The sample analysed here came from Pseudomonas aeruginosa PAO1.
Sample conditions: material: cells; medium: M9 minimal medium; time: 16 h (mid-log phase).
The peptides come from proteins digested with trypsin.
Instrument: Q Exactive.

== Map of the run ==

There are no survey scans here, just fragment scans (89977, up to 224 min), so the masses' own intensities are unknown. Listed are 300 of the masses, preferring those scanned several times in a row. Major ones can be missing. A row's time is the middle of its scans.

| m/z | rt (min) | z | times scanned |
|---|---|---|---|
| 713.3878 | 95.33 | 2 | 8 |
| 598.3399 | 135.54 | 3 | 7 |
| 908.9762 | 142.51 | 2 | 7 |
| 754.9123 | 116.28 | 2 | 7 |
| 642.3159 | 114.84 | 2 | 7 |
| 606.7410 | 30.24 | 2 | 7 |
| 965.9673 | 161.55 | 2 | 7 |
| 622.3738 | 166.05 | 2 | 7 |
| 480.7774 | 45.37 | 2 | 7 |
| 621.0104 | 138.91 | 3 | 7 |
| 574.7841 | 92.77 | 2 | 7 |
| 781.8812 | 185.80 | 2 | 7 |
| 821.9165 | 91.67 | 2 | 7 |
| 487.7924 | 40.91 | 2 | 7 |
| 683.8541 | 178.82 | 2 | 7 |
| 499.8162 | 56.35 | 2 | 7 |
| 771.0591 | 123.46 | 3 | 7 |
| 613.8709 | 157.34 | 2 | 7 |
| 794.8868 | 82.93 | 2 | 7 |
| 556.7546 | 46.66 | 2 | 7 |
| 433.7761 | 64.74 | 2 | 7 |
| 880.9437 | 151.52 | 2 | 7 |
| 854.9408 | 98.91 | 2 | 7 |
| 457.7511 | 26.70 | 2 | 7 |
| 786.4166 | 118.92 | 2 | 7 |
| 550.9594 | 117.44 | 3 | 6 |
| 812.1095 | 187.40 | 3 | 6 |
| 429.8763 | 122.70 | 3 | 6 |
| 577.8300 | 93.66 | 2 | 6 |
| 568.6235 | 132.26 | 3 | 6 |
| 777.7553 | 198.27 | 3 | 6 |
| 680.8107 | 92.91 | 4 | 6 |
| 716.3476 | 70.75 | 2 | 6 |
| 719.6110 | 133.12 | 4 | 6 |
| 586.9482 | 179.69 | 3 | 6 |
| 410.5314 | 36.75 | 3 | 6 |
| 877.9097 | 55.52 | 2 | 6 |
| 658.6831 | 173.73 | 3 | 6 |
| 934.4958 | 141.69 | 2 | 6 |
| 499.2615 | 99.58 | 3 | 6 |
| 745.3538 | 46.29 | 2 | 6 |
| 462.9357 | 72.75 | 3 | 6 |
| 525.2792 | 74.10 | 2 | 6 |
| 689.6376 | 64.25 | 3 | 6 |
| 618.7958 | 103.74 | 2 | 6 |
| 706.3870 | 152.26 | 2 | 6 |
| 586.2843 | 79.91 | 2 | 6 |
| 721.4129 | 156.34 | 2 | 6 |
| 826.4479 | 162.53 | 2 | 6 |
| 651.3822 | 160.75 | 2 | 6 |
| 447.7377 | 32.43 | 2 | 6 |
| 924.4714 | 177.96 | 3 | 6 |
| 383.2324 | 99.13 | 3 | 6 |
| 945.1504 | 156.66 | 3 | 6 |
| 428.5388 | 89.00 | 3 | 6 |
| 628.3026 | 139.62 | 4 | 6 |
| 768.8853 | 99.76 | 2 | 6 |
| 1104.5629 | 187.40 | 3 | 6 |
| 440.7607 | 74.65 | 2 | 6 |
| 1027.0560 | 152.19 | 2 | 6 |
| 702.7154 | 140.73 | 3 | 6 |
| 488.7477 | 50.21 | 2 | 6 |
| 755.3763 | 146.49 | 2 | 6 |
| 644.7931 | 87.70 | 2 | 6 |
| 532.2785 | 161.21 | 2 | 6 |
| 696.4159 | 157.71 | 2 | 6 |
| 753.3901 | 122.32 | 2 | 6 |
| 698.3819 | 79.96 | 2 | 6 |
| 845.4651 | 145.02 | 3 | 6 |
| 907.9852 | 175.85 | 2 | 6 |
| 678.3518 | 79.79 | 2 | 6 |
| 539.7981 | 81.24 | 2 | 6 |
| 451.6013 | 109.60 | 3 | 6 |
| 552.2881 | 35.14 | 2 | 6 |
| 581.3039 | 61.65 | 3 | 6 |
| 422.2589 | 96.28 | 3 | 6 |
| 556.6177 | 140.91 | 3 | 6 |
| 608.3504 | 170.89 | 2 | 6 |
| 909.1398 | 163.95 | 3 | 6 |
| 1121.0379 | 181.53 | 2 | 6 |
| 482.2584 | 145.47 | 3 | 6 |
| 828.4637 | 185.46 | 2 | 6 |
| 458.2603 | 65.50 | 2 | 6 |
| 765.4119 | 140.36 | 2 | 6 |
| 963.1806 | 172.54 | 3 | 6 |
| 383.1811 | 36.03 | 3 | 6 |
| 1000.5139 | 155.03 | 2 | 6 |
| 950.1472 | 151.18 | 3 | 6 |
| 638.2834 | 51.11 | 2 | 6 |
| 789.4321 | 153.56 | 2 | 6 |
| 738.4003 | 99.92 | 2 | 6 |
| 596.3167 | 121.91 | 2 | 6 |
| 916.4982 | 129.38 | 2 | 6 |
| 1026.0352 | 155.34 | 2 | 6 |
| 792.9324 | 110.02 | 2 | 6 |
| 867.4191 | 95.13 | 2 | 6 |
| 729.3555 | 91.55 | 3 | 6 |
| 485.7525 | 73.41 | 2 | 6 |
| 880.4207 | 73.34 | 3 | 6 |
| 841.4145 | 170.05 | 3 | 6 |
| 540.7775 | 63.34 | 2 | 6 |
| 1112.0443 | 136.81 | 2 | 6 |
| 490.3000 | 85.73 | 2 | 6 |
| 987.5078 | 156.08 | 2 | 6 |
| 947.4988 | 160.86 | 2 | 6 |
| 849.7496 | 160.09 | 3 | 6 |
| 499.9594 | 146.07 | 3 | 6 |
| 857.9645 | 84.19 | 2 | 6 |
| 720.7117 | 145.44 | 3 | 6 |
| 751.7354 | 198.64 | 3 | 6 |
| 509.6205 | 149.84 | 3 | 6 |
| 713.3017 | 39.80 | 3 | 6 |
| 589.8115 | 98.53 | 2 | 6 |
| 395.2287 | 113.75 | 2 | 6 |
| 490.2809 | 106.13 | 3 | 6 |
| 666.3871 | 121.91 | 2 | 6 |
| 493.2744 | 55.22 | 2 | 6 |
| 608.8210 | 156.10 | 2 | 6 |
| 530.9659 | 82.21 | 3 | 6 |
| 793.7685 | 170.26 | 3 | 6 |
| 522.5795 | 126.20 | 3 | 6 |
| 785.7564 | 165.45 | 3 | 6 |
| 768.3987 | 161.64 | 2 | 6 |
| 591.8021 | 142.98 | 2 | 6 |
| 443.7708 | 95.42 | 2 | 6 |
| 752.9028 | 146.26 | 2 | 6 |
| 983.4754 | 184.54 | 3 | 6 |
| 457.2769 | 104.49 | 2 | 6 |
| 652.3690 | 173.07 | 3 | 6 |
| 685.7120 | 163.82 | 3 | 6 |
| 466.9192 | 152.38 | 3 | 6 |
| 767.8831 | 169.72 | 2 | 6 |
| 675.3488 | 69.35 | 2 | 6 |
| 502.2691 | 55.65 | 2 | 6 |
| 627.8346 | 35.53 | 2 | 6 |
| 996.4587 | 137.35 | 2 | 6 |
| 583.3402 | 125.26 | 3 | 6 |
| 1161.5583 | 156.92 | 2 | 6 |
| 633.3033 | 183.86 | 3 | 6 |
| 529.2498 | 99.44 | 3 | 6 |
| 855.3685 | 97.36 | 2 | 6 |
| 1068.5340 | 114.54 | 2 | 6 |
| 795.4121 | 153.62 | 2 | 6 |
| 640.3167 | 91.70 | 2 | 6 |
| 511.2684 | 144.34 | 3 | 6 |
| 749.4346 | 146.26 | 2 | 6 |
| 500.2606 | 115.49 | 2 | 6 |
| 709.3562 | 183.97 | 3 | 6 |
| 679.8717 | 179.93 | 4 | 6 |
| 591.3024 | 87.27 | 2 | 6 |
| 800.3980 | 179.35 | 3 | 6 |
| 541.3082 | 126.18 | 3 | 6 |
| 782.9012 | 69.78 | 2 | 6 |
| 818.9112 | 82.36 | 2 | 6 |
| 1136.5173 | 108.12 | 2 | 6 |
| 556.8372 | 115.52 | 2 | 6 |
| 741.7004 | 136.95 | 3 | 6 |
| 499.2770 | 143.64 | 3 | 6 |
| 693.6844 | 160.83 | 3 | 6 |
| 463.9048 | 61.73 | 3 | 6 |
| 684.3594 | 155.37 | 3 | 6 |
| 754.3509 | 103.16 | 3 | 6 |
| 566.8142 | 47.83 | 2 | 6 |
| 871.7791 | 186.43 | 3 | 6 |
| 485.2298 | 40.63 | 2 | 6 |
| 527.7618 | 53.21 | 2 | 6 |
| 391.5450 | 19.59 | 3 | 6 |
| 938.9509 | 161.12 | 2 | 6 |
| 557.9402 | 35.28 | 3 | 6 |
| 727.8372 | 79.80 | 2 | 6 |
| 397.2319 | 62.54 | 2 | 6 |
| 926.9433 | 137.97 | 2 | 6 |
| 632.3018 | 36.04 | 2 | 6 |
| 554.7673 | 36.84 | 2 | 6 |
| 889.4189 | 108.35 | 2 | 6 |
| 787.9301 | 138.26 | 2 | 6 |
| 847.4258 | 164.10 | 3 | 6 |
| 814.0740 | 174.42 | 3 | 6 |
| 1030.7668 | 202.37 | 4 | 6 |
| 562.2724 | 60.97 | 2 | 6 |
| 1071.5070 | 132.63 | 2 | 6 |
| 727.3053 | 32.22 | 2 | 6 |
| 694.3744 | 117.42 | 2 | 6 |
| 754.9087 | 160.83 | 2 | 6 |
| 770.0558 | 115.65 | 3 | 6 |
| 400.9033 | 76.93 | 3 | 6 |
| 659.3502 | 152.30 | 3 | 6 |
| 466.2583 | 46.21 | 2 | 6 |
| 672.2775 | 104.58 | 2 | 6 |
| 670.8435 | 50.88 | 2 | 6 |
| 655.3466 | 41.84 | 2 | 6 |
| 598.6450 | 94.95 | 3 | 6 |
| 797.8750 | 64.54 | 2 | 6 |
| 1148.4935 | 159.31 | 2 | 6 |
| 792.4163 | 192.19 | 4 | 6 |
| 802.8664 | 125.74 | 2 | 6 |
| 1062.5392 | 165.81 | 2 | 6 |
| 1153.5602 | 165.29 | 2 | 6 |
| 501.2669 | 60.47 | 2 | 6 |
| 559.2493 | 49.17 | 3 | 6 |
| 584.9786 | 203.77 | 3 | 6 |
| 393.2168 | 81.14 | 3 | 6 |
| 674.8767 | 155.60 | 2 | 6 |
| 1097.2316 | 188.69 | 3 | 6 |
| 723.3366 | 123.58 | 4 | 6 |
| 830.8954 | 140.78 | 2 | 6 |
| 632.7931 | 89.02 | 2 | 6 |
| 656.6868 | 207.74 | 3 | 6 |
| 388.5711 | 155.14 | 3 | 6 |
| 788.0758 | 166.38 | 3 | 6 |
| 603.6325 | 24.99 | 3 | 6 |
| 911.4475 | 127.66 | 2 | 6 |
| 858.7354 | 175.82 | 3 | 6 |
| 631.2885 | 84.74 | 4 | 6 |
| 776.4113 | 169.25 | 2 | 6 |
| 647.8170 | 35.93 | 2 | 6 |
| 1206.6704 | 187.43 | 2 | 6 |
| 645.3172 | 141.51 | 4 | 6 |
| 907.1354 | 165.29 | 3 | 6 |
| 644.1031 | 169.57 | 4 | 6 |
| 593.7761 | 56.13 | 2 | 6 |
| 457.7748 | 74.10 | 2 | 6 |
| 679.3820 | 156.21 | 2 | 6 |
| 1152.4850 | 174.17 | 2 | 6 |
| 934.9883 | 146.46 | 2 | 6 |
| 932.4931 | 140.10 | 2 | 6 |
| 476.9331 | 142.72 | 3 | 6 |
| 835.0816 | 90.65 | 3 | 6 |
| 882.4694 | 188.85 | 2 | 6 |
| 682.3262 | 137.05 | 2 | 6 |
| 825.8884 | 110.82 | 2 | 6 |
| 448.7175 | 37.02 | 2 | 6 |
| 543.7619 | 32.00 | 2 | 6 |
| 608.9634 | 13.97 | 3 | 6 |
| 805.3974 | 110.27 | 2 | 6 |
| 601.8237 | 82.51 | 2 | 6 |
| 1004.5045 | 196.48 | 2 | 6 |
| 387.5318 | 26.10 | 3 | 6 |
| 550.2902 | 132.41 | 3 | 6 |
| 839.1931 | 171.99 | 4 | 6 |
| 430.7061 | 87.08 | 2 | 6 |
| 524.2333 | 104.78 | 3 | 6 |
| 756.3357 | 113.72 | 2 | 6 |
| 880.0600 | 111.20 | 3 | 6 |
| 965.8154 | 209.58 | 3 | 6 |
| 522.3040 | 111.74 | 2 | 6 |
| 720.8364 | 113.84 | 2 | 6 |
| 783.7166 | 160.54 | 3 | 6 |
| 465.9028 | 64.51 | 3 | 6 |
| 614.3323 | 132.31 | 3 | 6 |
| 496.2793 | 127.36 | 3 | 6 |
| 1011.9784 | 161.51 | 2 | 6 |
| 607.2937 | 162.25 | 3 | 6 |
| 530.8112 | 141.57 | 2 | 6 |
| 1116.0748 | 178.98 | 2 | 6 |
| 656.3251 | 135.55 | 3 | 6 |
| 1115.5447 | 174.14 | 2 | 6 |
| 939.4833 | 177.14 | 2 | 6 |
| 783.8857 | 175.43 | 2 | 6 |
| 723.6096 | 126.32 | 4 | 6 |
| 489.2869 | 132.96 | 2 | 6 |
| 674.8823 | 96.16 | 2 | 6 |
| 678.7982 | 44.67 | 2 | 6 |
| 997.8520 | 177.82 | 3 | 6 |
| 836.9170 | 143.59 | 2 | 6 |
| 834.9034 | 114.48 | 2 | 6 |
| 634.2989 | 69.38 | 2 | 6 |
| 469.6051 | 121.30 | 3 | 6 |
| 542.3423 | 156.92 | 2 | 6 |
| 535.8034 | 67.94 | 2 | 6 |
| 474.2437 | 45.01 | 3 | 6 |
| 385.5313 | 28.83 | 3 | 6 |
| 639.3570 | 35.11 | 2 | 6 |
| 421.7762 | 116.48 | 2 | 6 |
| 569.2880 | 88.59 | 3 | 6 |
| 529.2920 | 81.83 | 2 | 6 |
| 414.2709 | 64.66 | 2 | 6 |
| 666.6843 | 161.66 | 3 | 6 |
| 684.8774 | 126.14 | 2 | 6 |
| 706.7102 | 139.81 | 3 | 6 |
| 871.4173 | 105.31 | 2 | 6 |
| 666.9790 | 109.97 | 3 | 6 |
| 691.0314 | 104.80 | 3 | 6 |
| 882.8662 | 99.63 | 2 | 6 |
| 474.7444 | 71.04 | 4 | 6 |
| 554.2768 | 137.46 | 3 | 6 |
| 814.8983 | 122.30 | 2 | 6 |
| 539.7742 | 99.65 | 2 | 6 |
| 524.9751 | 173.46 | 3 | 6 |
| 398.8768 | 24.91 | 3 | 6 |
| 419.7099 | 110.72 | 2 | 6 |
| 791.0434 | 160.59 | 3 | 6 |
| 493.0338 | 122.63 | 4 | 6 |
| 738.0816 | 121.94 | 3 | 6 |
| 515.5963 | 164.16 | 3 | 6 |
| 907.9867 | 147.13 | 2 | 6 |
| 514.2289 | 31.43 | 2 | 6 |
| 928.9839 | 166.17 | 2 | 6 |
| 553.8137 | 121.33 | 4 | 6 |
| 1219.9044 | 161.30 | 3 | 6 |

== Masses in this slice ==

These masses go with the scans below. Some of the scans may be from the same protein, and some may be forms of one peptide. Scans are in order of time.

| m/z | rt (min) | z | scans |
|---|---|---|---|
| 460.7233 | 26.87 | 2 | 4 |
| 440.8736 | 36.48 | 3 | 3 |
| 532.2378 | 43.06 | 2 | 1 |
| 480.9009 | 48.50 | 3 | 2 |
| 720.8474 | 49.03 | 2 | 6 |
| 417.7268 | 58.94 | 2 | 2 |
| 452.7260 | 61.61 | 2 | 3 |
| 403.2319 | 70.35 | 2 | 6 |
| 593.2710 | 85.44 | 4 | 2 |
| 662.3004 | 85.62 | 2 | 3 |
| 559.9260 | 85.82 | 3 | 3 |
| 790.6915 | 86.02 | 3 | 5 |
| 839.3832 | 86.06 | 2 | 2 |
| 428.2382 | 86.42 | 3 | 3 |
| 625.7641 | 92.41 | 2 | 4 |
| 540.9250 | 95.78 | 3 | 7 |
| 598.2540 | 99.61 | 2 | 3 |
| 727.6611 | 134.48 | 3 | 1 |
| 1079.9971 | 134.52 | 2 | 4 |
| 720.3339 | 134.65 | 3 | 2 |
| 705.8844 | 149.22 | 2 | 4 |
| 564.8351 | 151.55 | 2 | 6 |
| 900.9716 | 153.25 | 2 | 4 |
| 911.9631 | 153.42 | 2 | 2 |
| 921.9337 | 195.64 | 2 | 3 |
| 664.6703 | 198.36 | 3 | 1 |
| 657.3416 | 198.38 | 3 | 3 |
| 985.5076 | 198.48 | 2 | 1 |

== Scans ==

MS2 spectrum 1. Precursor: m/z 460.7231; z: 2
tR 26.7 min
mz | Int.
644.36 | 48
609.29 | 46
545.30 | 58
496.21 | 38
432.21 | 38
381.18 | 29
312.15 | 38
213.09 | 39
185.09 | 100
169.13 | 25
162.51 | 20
First choice: DPVIDSM[+15.9949]K, very strong
Interpreted peaks: y3+ (381.18) | y4+ (496.21) | y5+ (609.29) | b2+ (213.09) | b3+ (312.15) | y5-CH4SO+ (545.30) | y6-CH4SO+ (644.36) | a2+ (185.09)

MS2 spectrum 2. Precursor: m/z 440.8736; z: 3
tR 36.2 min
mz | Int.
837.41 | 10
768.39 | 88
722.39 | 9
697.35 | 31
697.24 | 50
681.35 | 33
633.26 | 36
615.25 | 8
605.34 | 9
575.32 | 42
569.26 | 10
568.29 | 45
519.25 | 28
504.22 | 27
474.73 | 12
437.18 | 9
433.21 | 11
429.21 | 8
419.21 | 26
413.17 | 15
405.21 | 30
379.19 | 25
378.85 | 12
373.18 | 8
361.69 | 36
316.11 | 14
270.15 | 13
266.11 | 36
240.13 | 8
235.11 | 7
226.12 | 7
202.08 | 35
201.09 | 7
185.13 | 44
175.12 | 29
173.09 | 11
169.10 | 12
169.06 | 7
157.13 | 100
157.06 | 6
First choice: EGPAEDFGNKEK, strong
Interpreted peaks: y5+ (575.32) | y6+ (722.39) | y6++ (361.69) | y7+ (837.41) | y7++ (419.21) | y9++ (519.25) | y10+++ (378.85) | y8-H2O++ (474.73) | b2-H2O+ (169.06) | b3-H2O+ (266.11) | GPA internal (226.12) | AED internal (316.11) | PAED internal (413.17) | GNKE internal (429.21)

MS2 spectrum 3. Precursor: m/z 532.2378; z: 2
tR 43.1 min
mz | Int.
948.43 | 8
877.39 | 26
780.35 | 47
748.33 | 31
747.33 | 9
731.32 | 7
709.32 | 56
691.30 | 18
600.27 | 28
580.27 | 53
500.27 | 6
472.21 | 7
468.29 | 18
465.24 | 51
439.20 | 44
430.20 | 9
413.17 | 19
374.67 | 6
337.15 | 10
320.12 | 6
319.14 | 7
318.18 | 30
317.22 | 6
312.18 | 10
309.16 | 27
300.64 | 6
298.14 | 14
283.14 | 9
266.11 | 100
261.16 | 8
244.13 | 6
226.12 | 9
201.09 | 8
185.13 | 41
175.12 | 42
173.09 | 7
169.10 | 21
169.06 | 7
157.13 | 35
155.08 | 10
Compared with scan 2, this peptide measures about 257.14 Da lighter. Moved by the same mass: that scan's y5+ to 318.18 (y3+ here), y6+ to 465.24 (y4+ here), y7+ to 580.27 (y5+ here).
First choice: EGPAEDFGNK, very strong
Interpreted peaks: y2+ (261.16) | y3+ (318.18) | y4+ (465.24) | y5+ (580.27) | y6+ (709.32) | y7+ (780.35) | y8+ (877.39) | y8++ (439.20) | y2-NH3+ (244.13) | y6-H2O+ (691.30) | y8-H2O++ (430.20) | b2-H2O+ (169.06) | b3-H2O+ (266.11) | b4-H2O+ (337.15) | GP internal (155.08) | PA internal (169.10) | AE-CO internal (173.09) | AE internal (201.09) | GPA internal (226.12) | DFG internal (320.12) | PAED internal (413.17)

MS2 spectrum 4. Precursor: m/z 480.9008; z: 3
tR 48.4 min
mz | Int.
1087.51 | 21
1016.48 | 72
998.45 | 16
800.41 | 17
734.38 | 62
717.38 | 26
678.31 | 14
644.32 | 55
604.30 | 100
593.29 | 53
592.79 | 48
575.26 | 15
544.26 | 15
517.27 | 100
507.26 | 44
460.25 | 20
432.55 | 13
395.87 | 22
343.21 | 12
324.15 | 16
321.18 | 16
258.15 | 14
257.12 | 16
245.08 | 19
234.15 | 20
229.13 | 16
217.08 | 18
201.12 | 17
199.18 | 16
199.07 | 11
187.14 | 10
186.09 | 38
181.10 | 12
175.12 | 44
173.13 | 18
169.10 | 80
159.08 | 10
First choice: AGQPASEGVHWSSK, very strong
Interpreted peaks: y2+ (234.15) | y3+ (321.18) | y4+ (507.26) | y5+ (644.32) | y7+ (800.41) | y9+ (1016.48) | y10+ (1087.51) | y10++ (544.26) | y11++ (592.79) | b3+ (257.12) | a3+ (229.13) | y11++ 13C (593.29)

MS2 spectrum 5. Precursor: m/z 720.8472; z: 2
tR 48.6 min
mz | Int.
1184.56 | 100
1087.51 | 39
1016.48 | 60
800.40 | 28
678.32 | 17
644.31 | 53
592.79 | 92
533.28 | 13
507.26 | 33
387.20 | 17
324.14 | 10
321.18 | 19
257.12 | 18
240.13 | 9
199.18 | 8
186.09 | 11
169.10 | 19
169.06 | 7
Same neutral mass as scan 4, at another charge and at about the same time. Shared peaks include scan 4's b3+, y3+, y4+, y5+, y7+, y9+, y10+ and y11++.
First choice: AGQPASEGVHWSSK, very strong
Interpreted peaks: y3+ (321.18) | y4+ (507.26) | y5+ (644.31) | y7+ (800.40) | y9+ (1016.48) | y10+ (1087.51) | y11+ (1184.56) | y11++ (592.79) | b3+ (257.12) | PA internal (169.10) | GQ internal (186.09) | HW internal (324.14)

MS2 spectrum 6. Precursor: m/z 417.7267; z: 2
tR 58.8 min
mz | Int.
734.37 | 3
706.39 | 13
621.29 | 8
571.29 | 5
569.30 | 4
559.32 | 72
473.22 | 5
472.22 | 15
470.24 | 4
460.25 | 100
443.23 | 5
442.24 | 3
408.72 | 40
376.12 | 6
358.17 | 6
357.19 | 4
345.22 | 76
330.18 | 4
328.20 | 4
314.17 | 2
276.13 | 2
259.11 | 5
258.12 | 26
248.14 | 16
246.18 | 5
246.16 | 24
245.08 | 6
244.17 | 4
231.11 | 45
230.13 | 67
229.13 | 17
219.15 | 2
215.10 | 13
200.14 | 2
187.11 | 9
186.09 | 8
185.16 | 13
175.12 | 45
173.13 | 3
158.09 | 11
First choice: QFVDVAR, very strong
Interpreted peaks: y1+ (175.12) | y2+ (246.16) | y3+ (345.22) | y4+ (460.25) | y5+ (559.32) | y6+ (706.39) | b2+ (276.13) | y1-NH3+ (158.09) | y2-NH3+ (229.13) | y3-NH3+ (328.20) | y4-H2O+ (442.24) | y4-NH3+ (443.23) | b2-H2O+ (258.12) | b2-NH3+ (259.11) | b3-H2O+ (357.19) | b4-H2O+ (472.22) | b5-H2O+ (571.29) | a2+ (248.14) | parent-H2O++ (408.72) | VD-CO internal (187.11) | VD internal (215.10) | VDV internal (314.17)

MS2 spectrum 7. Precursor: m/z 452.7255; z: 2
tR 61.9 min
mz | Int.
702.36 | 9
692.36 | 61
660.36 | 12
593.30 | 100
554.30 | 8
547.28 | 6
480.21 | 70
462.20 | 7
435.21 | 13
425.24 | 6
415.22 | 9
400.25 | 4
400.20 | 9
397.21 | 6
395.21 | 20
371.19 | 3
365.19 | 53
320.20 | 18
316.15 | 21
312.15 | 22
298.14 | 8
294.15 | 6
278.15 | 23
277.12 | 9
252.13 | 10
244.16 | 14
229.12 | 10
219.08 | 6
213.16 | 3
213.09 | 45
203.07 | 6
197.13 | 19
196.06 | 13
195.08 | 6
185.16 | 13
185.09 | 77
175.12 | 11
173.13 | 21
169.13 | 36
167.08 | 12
Relative to scan 1, this peptide measures about 16.00 Da lighter. The peaks in common include scan 1's b2+ and b3+. Shifted by that mass: that scan's y3+ to 365.19, y4+ to 480.21, y5+ to 593.30.
First choice: DPVIDSMK, very strong
Interpreted peaks: y2+ (278.15) | y3+ (365.19) | y4+ (480.21) | y5+ (593.30) | y6+ (692.36) | y7++ (395.21) | b2+ (213.09) | b3+ (312.15) | b4+ (425.24) | y4-H2O+ (462.20) | b2-H2O+ (195.08) | b3-H2O+ (294.15) | a2+ (185.09) | PV-CO internal (169.13) | VI-CO internal (185.16) | PV internal (197.13) | DS internal (203.07) | VI internal (213.16) | SM internal (219.08) | ID internal (229.12) | IDS-H2O internal (298.14) | IDS internal (316.15) | VIDS internal (415.22)

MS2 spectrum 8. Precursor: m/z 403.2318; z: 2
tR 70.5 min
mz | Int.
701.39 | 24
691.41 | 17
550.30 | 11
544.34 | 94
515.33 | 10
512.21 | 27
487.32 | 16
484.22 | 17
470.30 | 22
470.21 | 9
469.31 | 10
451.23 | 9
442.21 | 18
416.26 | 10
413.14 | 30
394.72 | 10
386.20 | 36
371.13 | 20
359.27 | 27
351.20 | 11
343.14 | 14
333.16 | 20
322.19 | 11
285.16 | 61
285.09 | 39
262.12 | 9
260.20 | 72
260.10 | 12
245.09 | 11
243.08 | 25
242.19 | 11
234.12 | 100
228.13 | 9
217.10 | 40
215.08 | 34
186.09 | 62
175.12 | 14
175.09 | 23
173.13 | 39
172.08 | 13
First choice: NFGQVLK, very strong
Interpreted peaks: y2+ (260.20) | y3+ (359.27) | y4+ (487.32) | y5+ (544.34) | y6+ (691.41) | b2+ (262.12) | y2-H2O+ (242.19) | y4-H2O+ (469.31) | y4-NH3+ (470.30) | b2-NH3+ (245.09) | a2+ (234.12) | parent-NH3++ (394.72) | GQV internal (285.16) | FGQ internal (333.16)

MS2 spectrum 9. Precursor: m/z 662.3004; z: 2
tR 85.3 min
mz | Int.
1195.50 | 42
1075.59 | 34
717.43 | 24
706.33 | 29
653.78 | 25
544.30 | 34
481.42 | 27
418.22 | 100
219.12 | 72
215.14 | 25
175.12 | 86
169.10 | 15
First choice: KGEEEFADGWR, strong
Interpreted peaks: y1+ (175.12) | y3+ (418.22) | y10+ (1195.50) | b2-NH3+ (169.10) | parent-NH3++ (653.78)

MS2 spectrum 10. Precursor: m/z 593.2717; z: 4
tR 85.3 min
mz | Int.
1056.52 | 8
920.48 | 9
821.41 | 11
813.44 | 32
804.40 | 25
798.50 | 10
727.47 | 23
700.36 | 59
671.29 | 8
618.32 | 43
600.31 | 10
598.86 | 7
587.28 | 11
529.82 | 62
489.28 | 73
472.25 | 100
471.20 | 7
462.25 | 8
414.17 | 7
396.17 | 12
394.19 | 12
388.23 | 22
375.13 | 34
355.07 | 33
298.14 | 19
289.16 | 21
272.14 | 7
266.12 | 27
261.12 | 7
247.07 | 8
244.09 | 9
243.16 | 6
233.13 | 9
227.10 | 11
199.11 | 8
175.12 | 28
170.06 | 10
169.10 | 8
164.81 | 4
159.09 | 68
First choice: EFHGEEADKPAEPEWETVNR, strong
Interpreted peaks: y1+ (175.12) | y2+ (289.16) | y3+ (388.23) | y4+ (489.28) | y5+ (618.32) | y6+ (804.40) | b3+ (414.17) | b4+ (471.20) | y2-NH3+ (272.14) | y4-NH3+ (472.25) | y5-H2O+ (600.31) | y6-NH3++ (394.19) | b3-H2O+ (396.17) | PA internal (169.10) | EP-CO internal (199.11) | EP internal (227.10) | PAE internal (298.14) | W immonium (159.09)

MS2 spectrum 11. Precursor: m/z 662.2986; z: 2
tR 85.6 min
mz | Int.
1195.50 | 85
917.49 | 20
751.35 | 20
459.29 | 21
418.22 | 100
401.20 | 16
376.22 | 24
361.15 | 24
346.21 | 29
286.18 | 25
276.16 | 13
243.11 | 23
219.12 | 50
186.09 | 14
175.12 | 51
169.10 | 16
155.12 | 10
The same precursor as scan 9 and at about the same time. Shared peaks include that scan's y1+, y3+ and y10+.
First choice: KGEEEFADGWR, strong
Interpreted peaks: y1+ (175.12) | y3+ (418.22) | y6+ (751.35) | y10+ (1195.50) | y3-NH3+ (401.20) | b2-NH3+ (169.10)

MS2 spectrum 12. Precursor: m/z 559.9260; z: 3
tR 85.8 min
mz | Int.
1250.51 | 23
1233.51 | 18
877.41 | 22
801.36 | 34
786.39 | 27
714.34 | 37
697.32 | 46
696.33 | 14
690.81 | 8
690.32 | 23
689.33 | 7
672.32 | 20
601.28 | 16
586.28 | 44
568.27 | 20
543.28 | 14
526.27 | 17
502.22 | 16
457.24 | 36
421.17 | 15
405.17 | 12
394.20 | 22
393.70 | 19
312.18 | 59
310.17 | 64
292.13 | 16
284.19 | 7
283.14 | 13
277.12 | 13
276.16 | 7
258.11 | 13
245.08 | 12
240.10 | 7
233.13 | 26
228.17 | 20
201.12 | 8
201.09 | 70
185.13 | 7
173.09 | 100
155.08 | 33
First choice: AEVKDEEYQEFYK, very strong
Interpreted peaks: y2+ (310.17) | y3+ (457.24) | y4+ (586.28) | y5+ (714.34) | y6+ (877.41) | y9+ (1250.51) | b2+ (201.09) | b5+ (543.28) | b6+ (672.32) | b7+ (801.36) | y4-H2O+ (568.27) | y5-H2O+ (696.33) | y5-NH3+ (697.32) | y9-NH3+ (1233.51) | a2+ (173.09) | VK internal (228.17) | QE-H2O internal (240.10) | DE internal (245.08) | QE internal (258.11) | EF internal (277.12) | YQ internal (292.13) | QEF internal (405.17) | EYQ internal (421.17)

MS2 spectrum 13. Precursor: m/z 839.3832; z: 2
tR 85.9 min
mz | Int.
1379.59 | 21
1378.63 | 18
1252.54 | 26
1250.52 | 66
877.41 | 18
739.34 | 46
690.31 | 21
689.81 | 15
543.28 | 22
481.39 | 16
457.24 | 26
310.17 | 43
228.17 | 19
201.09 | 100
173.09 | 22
Same neutral mass as scan 12, in a different charge state and at about the same time. The peaks in common include scan 12's b2+, b5+, y2+, y3+, y6+ and y9+.
First choice: AEVKDEEYQEFYK, very strong
Interpreted peaks: y2+ (310.17) | y3+ (457.24) | y6+ (877.41) | y9+ (1250.52) | y10++ (689.81) | y11++ (739.34) | b2+ (201.09) | b5+ (543.28) | a2+ (173.09) | VK internal (228.17) | y10++ 13C (690.31)

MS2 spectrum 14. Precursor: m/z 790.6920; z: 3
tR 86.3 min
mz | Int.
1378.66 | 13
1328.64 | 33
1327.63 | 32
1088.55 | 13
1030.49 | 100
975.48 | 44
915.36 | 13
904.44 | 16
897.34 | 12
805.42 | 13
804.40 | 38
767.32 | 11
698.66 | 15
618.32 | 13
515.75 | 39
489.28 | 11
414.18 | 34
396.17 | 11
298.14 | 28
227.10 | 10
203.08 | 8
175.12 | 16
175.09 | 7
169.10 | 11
Same neutral mass as scan 10, at another charge. The peaks in common include scan 10's b3+, y1+, y4+, y5+ and y6+.
First choice: EFHGEEADKPAEPEWETVNR, strong
Interpreted peaks: y1+ (175.12) | y4+ (489.28) | y5+ (618.32) | y6+ (804.40) | y8+ (1030.49) | y8++ (515.75) | y11+ (1327.63) | y18+++ (698.66) | b3+ (414.18) | b8+ (915.36) | b3-H2O+ (396.17) | b8-H2O+ (897.34) | PA internal (169.10) | EP internal (227.10) | PAE internal (298.14) | y11+ 13C (1328.64)

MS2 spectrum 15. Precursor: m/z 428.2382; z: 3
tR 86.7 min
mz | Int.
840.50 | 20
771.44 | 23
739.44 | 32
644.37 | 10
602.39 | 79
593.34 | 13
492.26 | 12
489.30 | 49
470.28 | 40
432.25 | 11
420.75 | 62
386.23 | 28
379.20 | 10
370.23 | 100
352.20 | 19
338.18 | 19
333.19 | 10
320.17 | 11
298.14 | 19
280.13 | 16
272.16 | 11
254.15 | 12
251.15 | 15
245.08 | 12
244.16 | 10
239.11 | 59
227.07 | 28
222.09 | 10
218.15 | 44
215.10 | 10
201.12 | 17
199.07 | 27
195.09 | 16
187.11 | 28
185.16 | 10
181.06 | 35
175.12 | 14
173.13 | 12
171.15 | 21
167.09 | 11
First choice: EDVVTHLGTIAK, very strong
Interpreted peaks: y2+ (218.15) | y5+ (489.30) | y6+ (602.39) | y7+ (739.44) | y7++ (370.23) | y8+ (840.50) | y8++ (420.75) | y9++ (470.28) | b2+ (245.08) | y2-NH3+ (201.12) | b2-H2O+ (227.07) | DV-CO internal (187.11) | DV internal (215.10) | TH internal (239.11) | HL internal (251.15) | VTH-H2O internal (320.17) | VTH internal (338.18) | THL internal (352.20)

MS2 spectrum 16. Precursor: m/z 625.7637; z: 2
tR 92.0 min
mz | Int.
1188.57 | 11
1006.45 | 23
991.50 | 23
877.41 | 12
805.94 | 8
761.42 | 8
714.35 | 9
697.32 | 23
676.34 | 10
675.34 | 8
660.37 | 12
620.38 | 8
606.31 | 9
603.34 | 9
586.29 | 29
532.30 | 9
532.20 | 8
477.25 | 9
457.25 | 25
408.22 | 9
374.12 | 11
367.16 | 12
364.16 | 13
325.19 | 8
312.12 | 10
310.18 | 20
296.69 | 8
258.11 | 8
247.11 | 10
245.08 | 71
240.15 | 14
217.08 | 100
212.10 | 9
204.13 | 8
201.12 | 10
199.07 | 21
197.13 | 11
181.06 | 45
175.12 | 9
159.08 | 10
Against scan 13, the neutral mass is about 427.24 Da lighter. Recurring here: that scan's y2+, y3+ and y6+.
First choice: DEEYQEFYK, very strong
Interpreted peaks: y2+ (310.18) | y3+ (457.25) | y4+ (586.29) | y5+ (714.35) | y6+ (877.41) | y7+ (1006.45) | b2+ (245.08) | b3+ (374.12) | y5-NH3+ (697.32) | a2+ (217.08) | QE internal (258.11)

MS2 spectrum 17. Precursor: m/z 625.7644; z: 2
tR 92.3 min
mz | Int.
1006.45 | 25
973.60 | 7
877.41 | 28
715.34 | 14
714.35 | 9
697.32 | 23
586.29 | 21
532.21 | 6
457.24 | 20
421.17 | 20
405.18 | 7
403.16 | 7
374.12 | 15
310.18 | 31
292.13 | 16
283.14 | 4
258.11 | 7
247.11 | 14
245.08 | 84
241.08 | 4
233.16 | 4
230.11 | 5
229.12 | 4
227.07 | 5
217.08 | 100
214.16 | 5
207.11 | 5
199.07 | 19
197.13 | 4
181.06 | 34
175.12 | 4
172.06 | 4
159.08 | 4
The same precursor as scan 16 and at about the same time. The peaks in common include that scan's b2+, b3+, y2+, y3+, y4+, y5+, y6+ and y7+.
First choice: DEEYQEFYK, very strong
Interpreted peaks: y2+ (310.18) | y3+ (457.24) | y4+ (586.29) | y5+ (714.35) | y6+ (877.41) | y7+ (1006.45) | b2+ (245.08) | b3+ (374.12) | y5-NH3+ (697.32) | b2-H2O+ (227.07) | a2+ (217.08) | QE-CO internal (230.11) | QE internal (258.11) | YQ internal (292.13) | EYQ-H2O internal (403.16) | QEF internal (405.18) | EYQ internal (421.17)

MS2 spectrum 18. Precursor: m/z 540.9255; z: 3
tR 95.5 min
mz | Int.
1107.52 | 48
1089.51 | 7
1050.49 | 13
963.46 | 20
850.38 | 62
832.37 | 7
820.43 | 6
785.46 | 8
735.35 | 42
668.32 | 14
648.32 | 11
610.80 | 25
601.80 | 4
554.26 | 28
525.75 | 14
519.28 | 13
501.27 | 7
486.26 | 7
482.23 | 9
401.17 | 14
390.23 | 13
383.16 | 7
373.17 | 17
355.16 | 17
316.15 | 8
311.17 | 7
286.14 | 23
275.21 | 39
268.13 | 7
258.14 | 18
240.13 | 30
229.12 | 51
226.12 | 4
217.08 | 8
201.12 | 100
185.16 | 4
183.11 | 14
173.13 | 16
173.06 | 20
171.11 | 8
First choice: GDLDLGSLDSEEDKK, very strong
Interpreted peaks: y2+ (275.21) | y3+ (390.23) | y4+ (519.28) | y5+ (648.32) | y6+ (735.35) | y7+ (850.38) | y8+ (963.46) | y8++ (482.23) | y9+ (1050.49) | y9++ (525.75) | y10+ (1107.52) | y10++ (554.26) | y11++ (610.80) | y12++ (668.32) | b2+ (173.06) | b3+ (286.14) | b4+ (401.17) | y4-H2O+ (501.27) | y5-NH3++ (316.15) | y7-H2O+ (832.37) | y10-H2O+ (1089.51) | y11-H2O++ (601.80) | b3-H2O+ (268.13) | b4-H2O+ (383.16) | a3+ (258.14) | a4+ (373.17) | LG internal (171.11) | SL-CO internal (173.13) | SL-H2O internal (183.11) | SL internal (201.12) | SE internal (217.08) | DL internal (229.12)

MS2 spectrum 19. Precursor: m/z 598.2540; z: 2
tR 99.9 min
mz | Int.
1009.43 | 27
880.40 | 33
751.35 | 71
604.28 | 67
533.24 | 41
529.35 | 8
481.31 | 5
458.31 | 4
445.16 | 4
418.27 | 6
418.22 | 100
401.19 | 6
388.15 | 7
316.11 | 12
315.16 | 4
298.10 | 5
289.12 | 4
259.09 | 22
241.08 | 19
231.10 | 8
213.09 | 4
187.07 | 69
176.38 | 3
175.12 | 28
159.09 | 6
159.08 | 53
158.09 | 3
Against scan 11, this peptide measures about 128.09 Da lighter. Shared peaks include that scan's y1+, y3+ and y6+.
First choice: GEEEFADGWR, very strong
Interpreted peaks: y1+ (175.12) | y3+ (418.22) | y4+ (533.24) | y5+ (604.28) | y6+ (751.35) | y7+ (880.40) | y8+ (1009.43) | b2+ (187.07) | b3+ (316.11) | b4+ (445.16) | y1-NH3+ (158.09) | y3-NH3+ (401.19) | b3-H2O+ (298.10) | a2+ (159.08) | EE-CO internal (231.10) | EE-H2O internal (241.08) | EE internal (259.09) | W immonium (159.09)

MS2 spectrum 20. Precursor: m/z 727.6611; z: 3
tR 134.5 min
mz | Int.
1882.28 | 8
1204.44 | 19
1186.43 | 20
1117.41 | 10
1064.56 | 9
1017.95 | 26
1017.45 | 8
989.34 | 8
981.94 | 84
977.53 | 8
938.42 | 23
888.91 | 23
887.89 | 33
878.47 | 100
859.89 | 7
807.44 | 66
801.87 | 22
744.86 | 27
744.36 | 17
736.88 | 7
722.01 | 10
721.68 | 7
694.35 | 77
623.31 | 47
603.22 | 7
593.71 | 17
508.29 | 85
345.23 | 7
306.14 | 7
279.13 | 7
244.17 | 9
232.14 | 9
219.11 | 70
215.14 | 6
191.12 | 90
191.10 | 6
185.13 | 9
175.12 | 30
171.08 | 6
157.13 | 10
First choice: FASTGDDSGEQSVALADYIGR with a sodium ion in place of a proton (+21.982 Da); the site is not settled, strong
Interpreted peaks: y1+ (175.12) | y2+ (232.14) | y3+ (345.23) | y4+ (508.29) | y5+ (623.31) | y6+ (694.35) | y7+ (807.44) | y8+ (878.47) | y9+ (977.53) | y10+ (1064.56) | y14++ (744.36) | y15++ (801.87) | y17++ (887.89) | y18++ (938.42) | y19++ (981.94) | y20++ (1017.45) | b2+ (219.11) | b3+ (306.14) | b10+ (989.34) | b11+ (1117.41) | b12+ (1204.44) | b12-H2O+ (1186.43) | a2+ (191.12) | AL-CO internal (157.13) | AL internal (185.13) | y14++ 13C (744.86)

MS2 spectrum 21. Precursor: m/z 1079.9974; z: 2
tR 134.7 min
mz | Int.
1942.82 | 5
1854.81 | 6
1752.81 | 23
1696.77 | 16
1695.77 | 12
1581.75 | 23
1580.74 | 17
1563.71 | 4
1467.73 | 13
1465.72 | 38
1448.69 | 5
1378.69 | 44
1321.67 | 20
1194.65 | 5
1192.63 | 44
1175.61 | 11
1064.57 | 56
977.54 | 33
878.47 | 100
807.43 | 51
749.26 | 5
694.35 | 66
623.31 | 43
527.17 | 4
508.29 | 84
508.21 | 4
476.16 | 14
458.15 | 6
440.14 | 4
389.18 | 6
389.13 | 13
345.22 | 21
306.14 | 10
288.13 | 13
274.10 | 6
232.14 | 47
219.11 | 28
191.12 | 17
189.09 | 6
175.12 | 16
Compared with scan 20, this peptide measures about 21.98 Da lighter. The peaks in common include that scan's y3+, y4+, y5+, y6+, y7+, y8+, y9+ and y10+.
First choice: FASTGDDSGEQSVALADYIGR, very strong
Interpreted peaks: y1+ (175.12) | y2+ (232.14) | y3+ (345.22) | y4+ (508.29) | y5+ (623.31) | y6+ (694.35) | y7+ (807.43) | y8+ (878.47) | y9+ (977.54) | y10+ (1064.57) | y11+ (1192.63) | y12+ (1321.67) | y13+ (1378.69) | y14+ (1465.72) | y15+ (1580.74) | y16+ (1695.77) | y17+ (1752.81) | b2+ (219.11) | b3+ (306.14) | y11-NH3+ (1175.61) | y14-NH3+ (1448.69) | y15-NH3+ (1563.71) | b3-H2O+ (288.13) | b4-H2O+ (389.18) | a2+ (191.12) | ST internal (189.09) | TGD internal (274.10) | TGDD internal (389.13) | y15+ 13C (1581.75) | y16+ 13C (1696.77)

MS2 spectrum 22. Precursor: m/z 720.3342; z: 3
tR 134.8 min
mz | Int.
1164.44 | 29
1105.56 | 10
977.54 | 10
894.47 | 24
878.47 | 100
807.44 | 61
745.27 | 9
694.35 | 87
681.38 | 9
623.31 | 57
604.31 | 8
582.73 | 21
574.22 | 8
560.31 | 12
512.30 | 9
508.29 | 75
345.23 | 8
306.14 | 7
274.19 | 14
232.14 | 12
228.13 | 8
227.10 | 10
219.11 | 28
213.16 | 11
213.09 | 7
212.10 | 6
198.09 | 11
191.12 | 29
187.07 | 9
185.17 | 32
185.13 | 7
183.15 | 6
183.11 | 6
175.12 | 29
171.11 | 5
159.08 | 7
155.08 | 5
The same neutral mass as scan 21, at another charge and at about the same time. The peaks in common include scan 21's y2+, y3+, y4+, y5+, y6+, y7+, y8+ and y9+.
First choice: FASTGDDSGEQSVALADYIGR, very strong
Interpreted peaks: y1+ (175.12) | y2+ (232.14) | y3+ (345.23) | y4+ (508.29) | y5+ (623.31) | y6+ (694.35) | y7+ (807.44) | y8+ (878.47) | y9+ (977.54) | b2+ (219.11) | b3+ (306.14) | b12-H2O+ (1164.44) | a2+ (191.12) | AS internal (159.08) | VA internal (171.11) | AL internal (185.13) | GE internal (187.07)

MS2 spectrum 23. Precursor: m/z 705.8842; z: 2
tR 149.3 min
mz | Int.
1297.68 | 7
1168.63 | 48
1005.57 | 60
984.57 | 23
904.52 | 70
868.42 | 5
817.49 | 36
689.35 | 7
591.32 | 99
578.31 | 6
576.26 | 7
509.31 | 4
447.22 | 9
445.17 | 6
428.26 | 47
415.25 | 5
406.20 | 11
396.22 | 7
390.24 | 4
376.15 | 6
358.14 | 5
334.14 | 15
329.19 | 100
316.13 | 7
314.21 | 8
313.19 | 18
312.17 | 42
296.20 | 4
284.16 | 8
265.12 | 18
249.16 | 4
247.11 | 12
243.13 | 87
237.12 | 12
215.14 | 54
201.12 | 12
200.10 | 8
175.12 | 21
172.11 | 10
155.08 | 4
First choice: LEYTSLLYVPGR, very strong
Interpreted peaks: y1+ (175.12) | y3+ (329.19) | y4+ (428.26) | y5+ (591.32) | y7+ (817.49) | y8+ (904.52) | y9+ (1005.57) | y10+ (1168.63) | y11+ (1297.68) | b2+ (243.13) | b3+ (406.20) | y3-NH3+ (312.17) | b5-H2O+ (576.26) | b6-H2O+ (689.35) | a2+ (215.14) | PG internal (155.08) | SL internal (201.12) | YT-CO internal (237.12) | YT-H2O internal (247.11) | YT internal (265.12) | SLL-H2O internal (296.20) | SLL internal (314.21) | LLY internal (390.24) | TSLL internal (415.25)

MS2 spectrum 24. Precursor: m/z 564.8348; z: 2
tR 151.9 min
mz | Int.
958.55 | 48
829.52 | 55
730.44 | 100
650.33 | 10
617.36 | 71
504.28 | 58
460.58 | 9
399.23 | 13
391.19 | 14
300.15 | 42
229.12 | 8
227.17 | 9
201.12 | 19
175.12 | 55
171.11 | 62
First choice: GIEVLLLTDR, very strong
Interpreted peaks: y1+ (175.12) | y3+ (391.19) | y4+ (504.28) | y5+ (617.36) | y6+ (730.44) | y7+ (829.52) | y8+ (958.55) | b2+ (171.11) | b3+ (300.15) | b4+ (399.23) | EV-CO internal (201.12) | LL internal (227.17) | EV internal (229.12)

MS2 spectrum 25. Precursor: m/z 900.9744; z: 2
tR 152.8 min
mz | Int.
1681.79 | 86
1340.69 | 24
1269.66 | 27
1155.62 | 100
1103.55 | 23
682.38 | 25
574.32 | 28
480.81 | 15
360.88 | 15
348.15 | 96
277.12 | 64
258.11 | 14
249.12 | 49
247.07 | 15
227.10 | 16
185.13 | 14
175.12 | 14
First choice: FEALANPELLEGGAELK, strong
Interpreted peaks: y6+ (574.32) | y11+ (1155.62) | y12+ (1269.66) | y13+ (1340.69) | b2+ (277.12) | b3+ (348.15) | a2+ (249.12) | AL internal (185.13) | PE internal (227.10) | GAE internal (258.11)

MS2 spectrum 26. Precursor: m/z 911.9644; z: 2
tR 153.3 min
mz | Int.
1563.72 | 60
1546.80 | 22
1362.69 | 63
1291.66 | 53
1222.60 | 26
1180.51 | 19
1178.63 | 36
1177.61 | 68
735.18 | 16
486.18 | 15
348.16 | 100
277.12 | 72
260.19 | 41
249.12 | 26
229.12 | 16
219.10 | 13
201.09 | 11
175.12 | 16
First choice: FEALANPELLEGGAELK with a sodium ion in place of a proton (+21.982 Da) (unlocalised), weak
Interpreted peaks: y2+ (260.19) | y11+ (1177.61) | y12+ (1291.66) | y13+ (1362.69) | y15+ (1546.80) | b2+ (277.12) | b3+ (348.16) | b15+ (1563.72) | a2+ (249.12) | EA internal (201.09)

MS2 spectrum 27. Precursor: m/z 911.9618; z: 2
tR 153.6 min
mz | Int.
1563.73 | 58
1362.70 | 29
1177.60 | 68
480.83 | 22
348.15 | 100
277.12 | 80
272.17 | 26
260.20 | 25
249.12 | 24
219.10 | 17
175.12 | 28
First choice: FEALANPELLEGGAELK with a sodium ion in place of a proton (+21.982 Da); the site is not settled, weak
Interpreted peaks: y2+ (260.20) | y11+ (1177.60) | y13+ (1362.70) | b2+ (277.12) | b3+ (348.15) | b15+ (1563.73) | a2+ (249.12)

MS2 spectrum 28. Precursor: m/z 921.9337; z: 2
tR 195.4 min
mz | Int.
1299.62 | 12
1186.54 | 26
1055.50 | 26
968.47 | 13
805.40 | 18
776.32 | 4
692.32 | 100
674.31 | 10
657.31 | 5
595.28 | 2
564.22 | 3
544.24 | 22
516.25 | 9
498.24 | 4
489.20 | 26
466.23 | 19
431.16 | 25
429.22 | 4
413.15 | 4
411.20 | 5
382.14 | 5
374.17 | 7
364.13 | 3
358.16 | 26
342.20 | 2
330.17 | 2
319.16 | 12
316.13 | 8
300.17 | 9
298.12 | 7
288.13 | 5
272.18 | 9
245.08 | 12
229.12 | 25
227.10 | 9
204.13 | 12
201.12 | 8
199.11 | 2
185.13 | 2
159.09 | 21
First choice: IDEWLMSYLPEFDGK, very strong
Interpreted peaks: y2+ (204.13) | y3+ (319.16) | y4+ (466.23) | y5+ (595.28) | y6+ (692.32) | y7+ (805.40) | y8+ (968.47) | y9+ (1055.50) | y10+ (1186.54) | y11+ (1299.62) | b2+ (229.12) | b3+ (358.16) | b4+ (544.24) | y6-H2O+ (674.31) | a2+ (201.12) | a3+ (330.17) | a4+ (516.25) | PE-CO internal (199.11) | PE internal (227.10) | DE internal (245.08) | WL-CO internal (272.18) | EW-CO internal (288.13) | EW-H2O internal (298.12) | WL internal (300.17) | EW internal (316.13) | MSY-H2O internal (364.13) | PEF internal (374.17) | MSY internal (382.14) | EWL-H2O internal (411.20) | DEW-H2O internal (413.15) | EWL internal (429.22) | DEW internal (431.16) | PEFD internal (489.20) | W immonium (159.09)

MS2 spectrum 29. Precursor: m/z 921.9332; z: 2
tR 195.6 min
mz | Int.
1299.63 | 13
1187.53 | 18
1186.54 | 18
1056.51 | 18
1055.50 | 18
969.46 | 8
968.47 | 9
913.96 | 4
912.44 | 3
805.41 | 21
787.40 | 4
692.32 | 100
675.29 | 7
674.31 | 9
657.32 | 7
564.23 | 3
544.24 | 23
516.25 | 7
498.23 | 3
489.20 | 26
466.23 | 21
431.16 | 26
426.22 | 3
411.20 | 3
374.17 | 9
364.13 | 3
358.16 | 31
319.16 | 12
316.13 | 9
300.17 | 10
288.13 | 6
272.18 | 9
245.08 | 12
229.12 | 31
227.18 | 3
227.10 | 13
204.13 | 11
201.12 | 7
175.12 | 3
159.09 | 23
Same precursor as scan 28 and at about the same time. Shared peaks include that scan's y3+, y4+, y6+, y7+, y8+, y9+, y10+ and y11+.
First choice: IDEWLMSYLPEFDGK, very strong
Interpreted peaks: y2+ (204.13) | y3+ (319.16) | y4+ (466.23) | y6+ (692.32) | y7+ (805.41) | y8+ (968.47) | y9+ (1055.50) | y10+ (1186.54) | y11+ (1299.63) | b2+ (229.12) | b3+ (358.16) | b4+ (544.24) | b5+ (657.32) | y6-H2O+ (674.31) | y6-NH3+ (675.29) | y7-H2O+ (787.40) | a2+ (201.12) | a4+ (516.25) | PE internal (227.10) | DE internal (245.08) | WL-CO internal (272.18) | EW-CO internal (288.13) | WL internal (300.17) | EW internal (316.13) | PEF internal (374.17) | DEW internal (431.16) | PEFD internal (489.20) | W immonium (159.09)

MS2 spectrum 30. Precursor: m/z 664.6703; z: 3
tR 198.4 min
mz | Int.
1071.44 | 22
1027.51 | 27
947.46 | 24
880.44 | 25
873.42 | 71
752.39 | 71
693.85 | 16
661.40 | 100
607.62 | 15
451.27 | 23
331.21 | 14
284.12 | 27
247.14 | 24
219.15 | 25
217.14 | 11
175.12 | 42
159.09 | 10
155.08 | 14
First choice: VFIMDQADEFLPLYLR and a sodium ion in place of a proton (+21.982 Da), position not fixed by the fragments, weak
Interpreted peaks: y1+ (175.12) | y3+ (451.27) | y5+ (661.40) | y5++ (331.21) | y11++ (693.85) | y14++ (873.42) | b2+ (247.14) | b9+ (1071.44) | a2+ (219.15)

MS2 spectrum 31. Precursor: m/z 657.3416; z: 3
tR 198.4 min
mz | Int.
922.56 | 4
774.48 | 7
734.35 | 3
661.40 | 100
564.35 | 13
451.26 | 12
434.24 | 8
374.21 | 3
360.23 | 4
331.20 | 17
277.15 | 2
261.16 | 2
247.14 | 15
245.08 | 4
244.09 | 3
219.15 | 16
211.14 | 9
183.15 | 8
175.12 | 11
First choice: VFIMDQADEFLPLYLR, very strong
Interpreted peaks: y1+ (175.12) | y3+ (451.26) | y4+ (564.35) | y5+ (661.40) | y5++ (331.20) | y6+ (774.48) | b2+ (247.14) | b3+ (360.23) | b6+ (734.35) | y3-NH3+ (434.24) | a2+ (219.15) | LP-CO internal (183.15) | LP internal (211.14) | DQ internal (244.09) | DE internal (245.08) | FI internal (261.16) | LY internal (277.15) | PLY internal (374.21)

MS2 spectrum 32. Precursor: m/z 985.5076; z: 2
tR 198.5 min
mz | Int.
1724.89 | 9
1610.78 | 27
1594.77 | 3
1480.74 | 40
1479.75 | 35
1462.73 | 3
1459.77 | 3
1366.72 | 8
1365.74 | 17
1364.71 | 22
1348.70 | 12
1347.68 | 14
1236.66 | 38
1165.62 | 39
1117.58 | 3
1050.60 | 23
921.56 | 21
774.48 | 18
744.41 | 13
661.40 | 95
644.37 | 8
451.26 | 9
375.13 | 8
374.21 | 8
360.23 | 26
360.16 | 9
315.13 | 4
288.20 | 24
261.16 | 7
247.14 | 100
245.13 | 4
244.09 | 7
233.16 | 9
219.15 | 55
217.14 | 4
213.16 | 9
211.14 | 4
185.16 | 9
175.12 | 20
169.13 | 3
Same neutral mass as scan 31, in a different charge state and at about the same time. Shared peaks include that scan's b2+, b3+, y1+, y3+, y5+ and y6+.
First choice: VFIMDQADEFLPLYLR, very strong
Interpreted peaks: y1+ (175.12) | y2+ (288.20) | y3+ (451.26) | y5+ (661.40) | y6+ (774.48) | y7+ (921.56) | y8+ (1050.60) | y9+ (1165.62) | y10+ (1236.66) | y11+ (1364.71) | y12+ (1479.75) | y13+ (1610.78) | b2+ (247.14) | b3+ (360.23) | y5-NH3+ (644.37) | a2+ (219.15) | LP internal (211.14) | IM-CO internal (217.14) | FI-CO internal (233.16) | DQ internal (244.09) | IM internal (245.13) | FI internal (261.16) | DQA internal (315.13) | IMD internal (360.16) | PLY internal (374.21) | MDQ internal (375.13)

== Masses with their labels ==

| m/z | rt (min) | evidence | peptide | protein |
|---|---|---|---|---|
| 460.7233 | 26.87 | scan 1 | DPVIDSM[+15.9949]K | htpG |
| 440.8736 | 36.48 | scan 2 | EGPAEDFGNKEK | htpG |
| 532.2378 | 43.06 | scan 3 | EGPAEDFGNK | htpG |
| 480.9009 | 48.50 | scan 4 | AGQPASEGVHWSSK | htpG |
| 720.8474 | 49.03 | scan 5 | AGQPASEGVHWSSK | htpG |
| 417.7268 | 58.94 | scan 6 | QFVDVAR | htpG |
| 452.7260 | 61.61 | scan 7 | DPVIDSMK | htpG |
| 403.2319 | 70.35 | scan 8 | NFGQVLK | htpG |
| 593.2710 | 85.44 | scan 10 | EFHGEEADKPAEPEWETVNR | htpG |
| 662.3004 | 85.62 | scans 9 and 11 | KGEEEFADGWR | htpG |
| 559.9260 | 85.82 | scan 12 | AEVKDEEYQEFYK | htpG |
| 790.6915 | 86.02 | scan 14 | EFHGEEADKPAEPEWETVNR | htpG |
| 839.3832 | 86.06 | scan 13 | AEVKDEEYQEFYK | htpG |
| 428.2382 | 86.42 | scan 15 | EDVVTHLGTIAK | htpG |
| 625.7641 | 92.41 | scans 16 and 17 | DEEYQEFYK | htpG |
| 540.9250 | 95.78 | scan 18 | GDLDLGSLDSEEDKK | htpG |
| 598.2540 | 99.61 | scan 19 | GEEEFADGWR | htpG |
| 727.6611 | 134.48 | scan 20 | FASTGDDSGEQSVALADYIGR, carrying a sodium ion in place of a proton (+21.982 Da) at an undetermined site | htpG |
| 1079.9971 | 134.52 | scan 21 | FASTGDDSGEQSVALADYIGR | htpG |
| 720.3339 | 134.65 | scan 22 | FASTGDDSGEQSVALADYIGR | htpG |
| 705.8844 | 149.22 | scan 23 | LEYTSLLYVPGR | htpG |
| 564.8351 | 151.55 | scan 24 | GIEVLLLTDR | htpG |
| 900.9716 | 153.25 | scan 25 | FEALANPELLEGGAELK | htpG |
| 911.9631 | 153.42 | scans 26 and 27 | FEALANPELLEGGAELK + a sodium ion in place of a proton (+21.982 Da) (site open) (only a guess) | htpG, if the peptide is right |
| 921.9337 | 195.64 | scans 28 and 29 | IDEWLMSYLPEFDGK | htpG |
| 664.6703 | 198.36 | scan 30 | VFIMDQADEFLPLYLR with a sodium ion in place of a proton (+21.982 Da) (unlocalised) (only a guess) | htpG, if the peptide is right |
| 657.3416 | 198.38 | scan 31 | VFIMDQADEFLPLYLR | htpG |
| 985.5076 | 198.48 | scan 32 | VFIMDQADEFLPLYLR | htpG |

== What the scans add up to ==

- Scans 1, 2, 3, 4, 5, 6, 7, 8, 9, 10, 11, 12, 13, 14, 15, 16, 17, 18, 19, 20, 21, 22, 23, 24, 25, 28, 29, 31 and 32: 19 peptides of Chaperone protein HtpG (htpG, Q9I3C5). These scans cover residues 51-67, 91-102, 147-160, 185-195, 216-235, 245-257, 278-289, 310-325, 348-355, 383-401, 408-428 and 460-506 of its 634 residues. Scans 26, 27 and 30 may belong here too.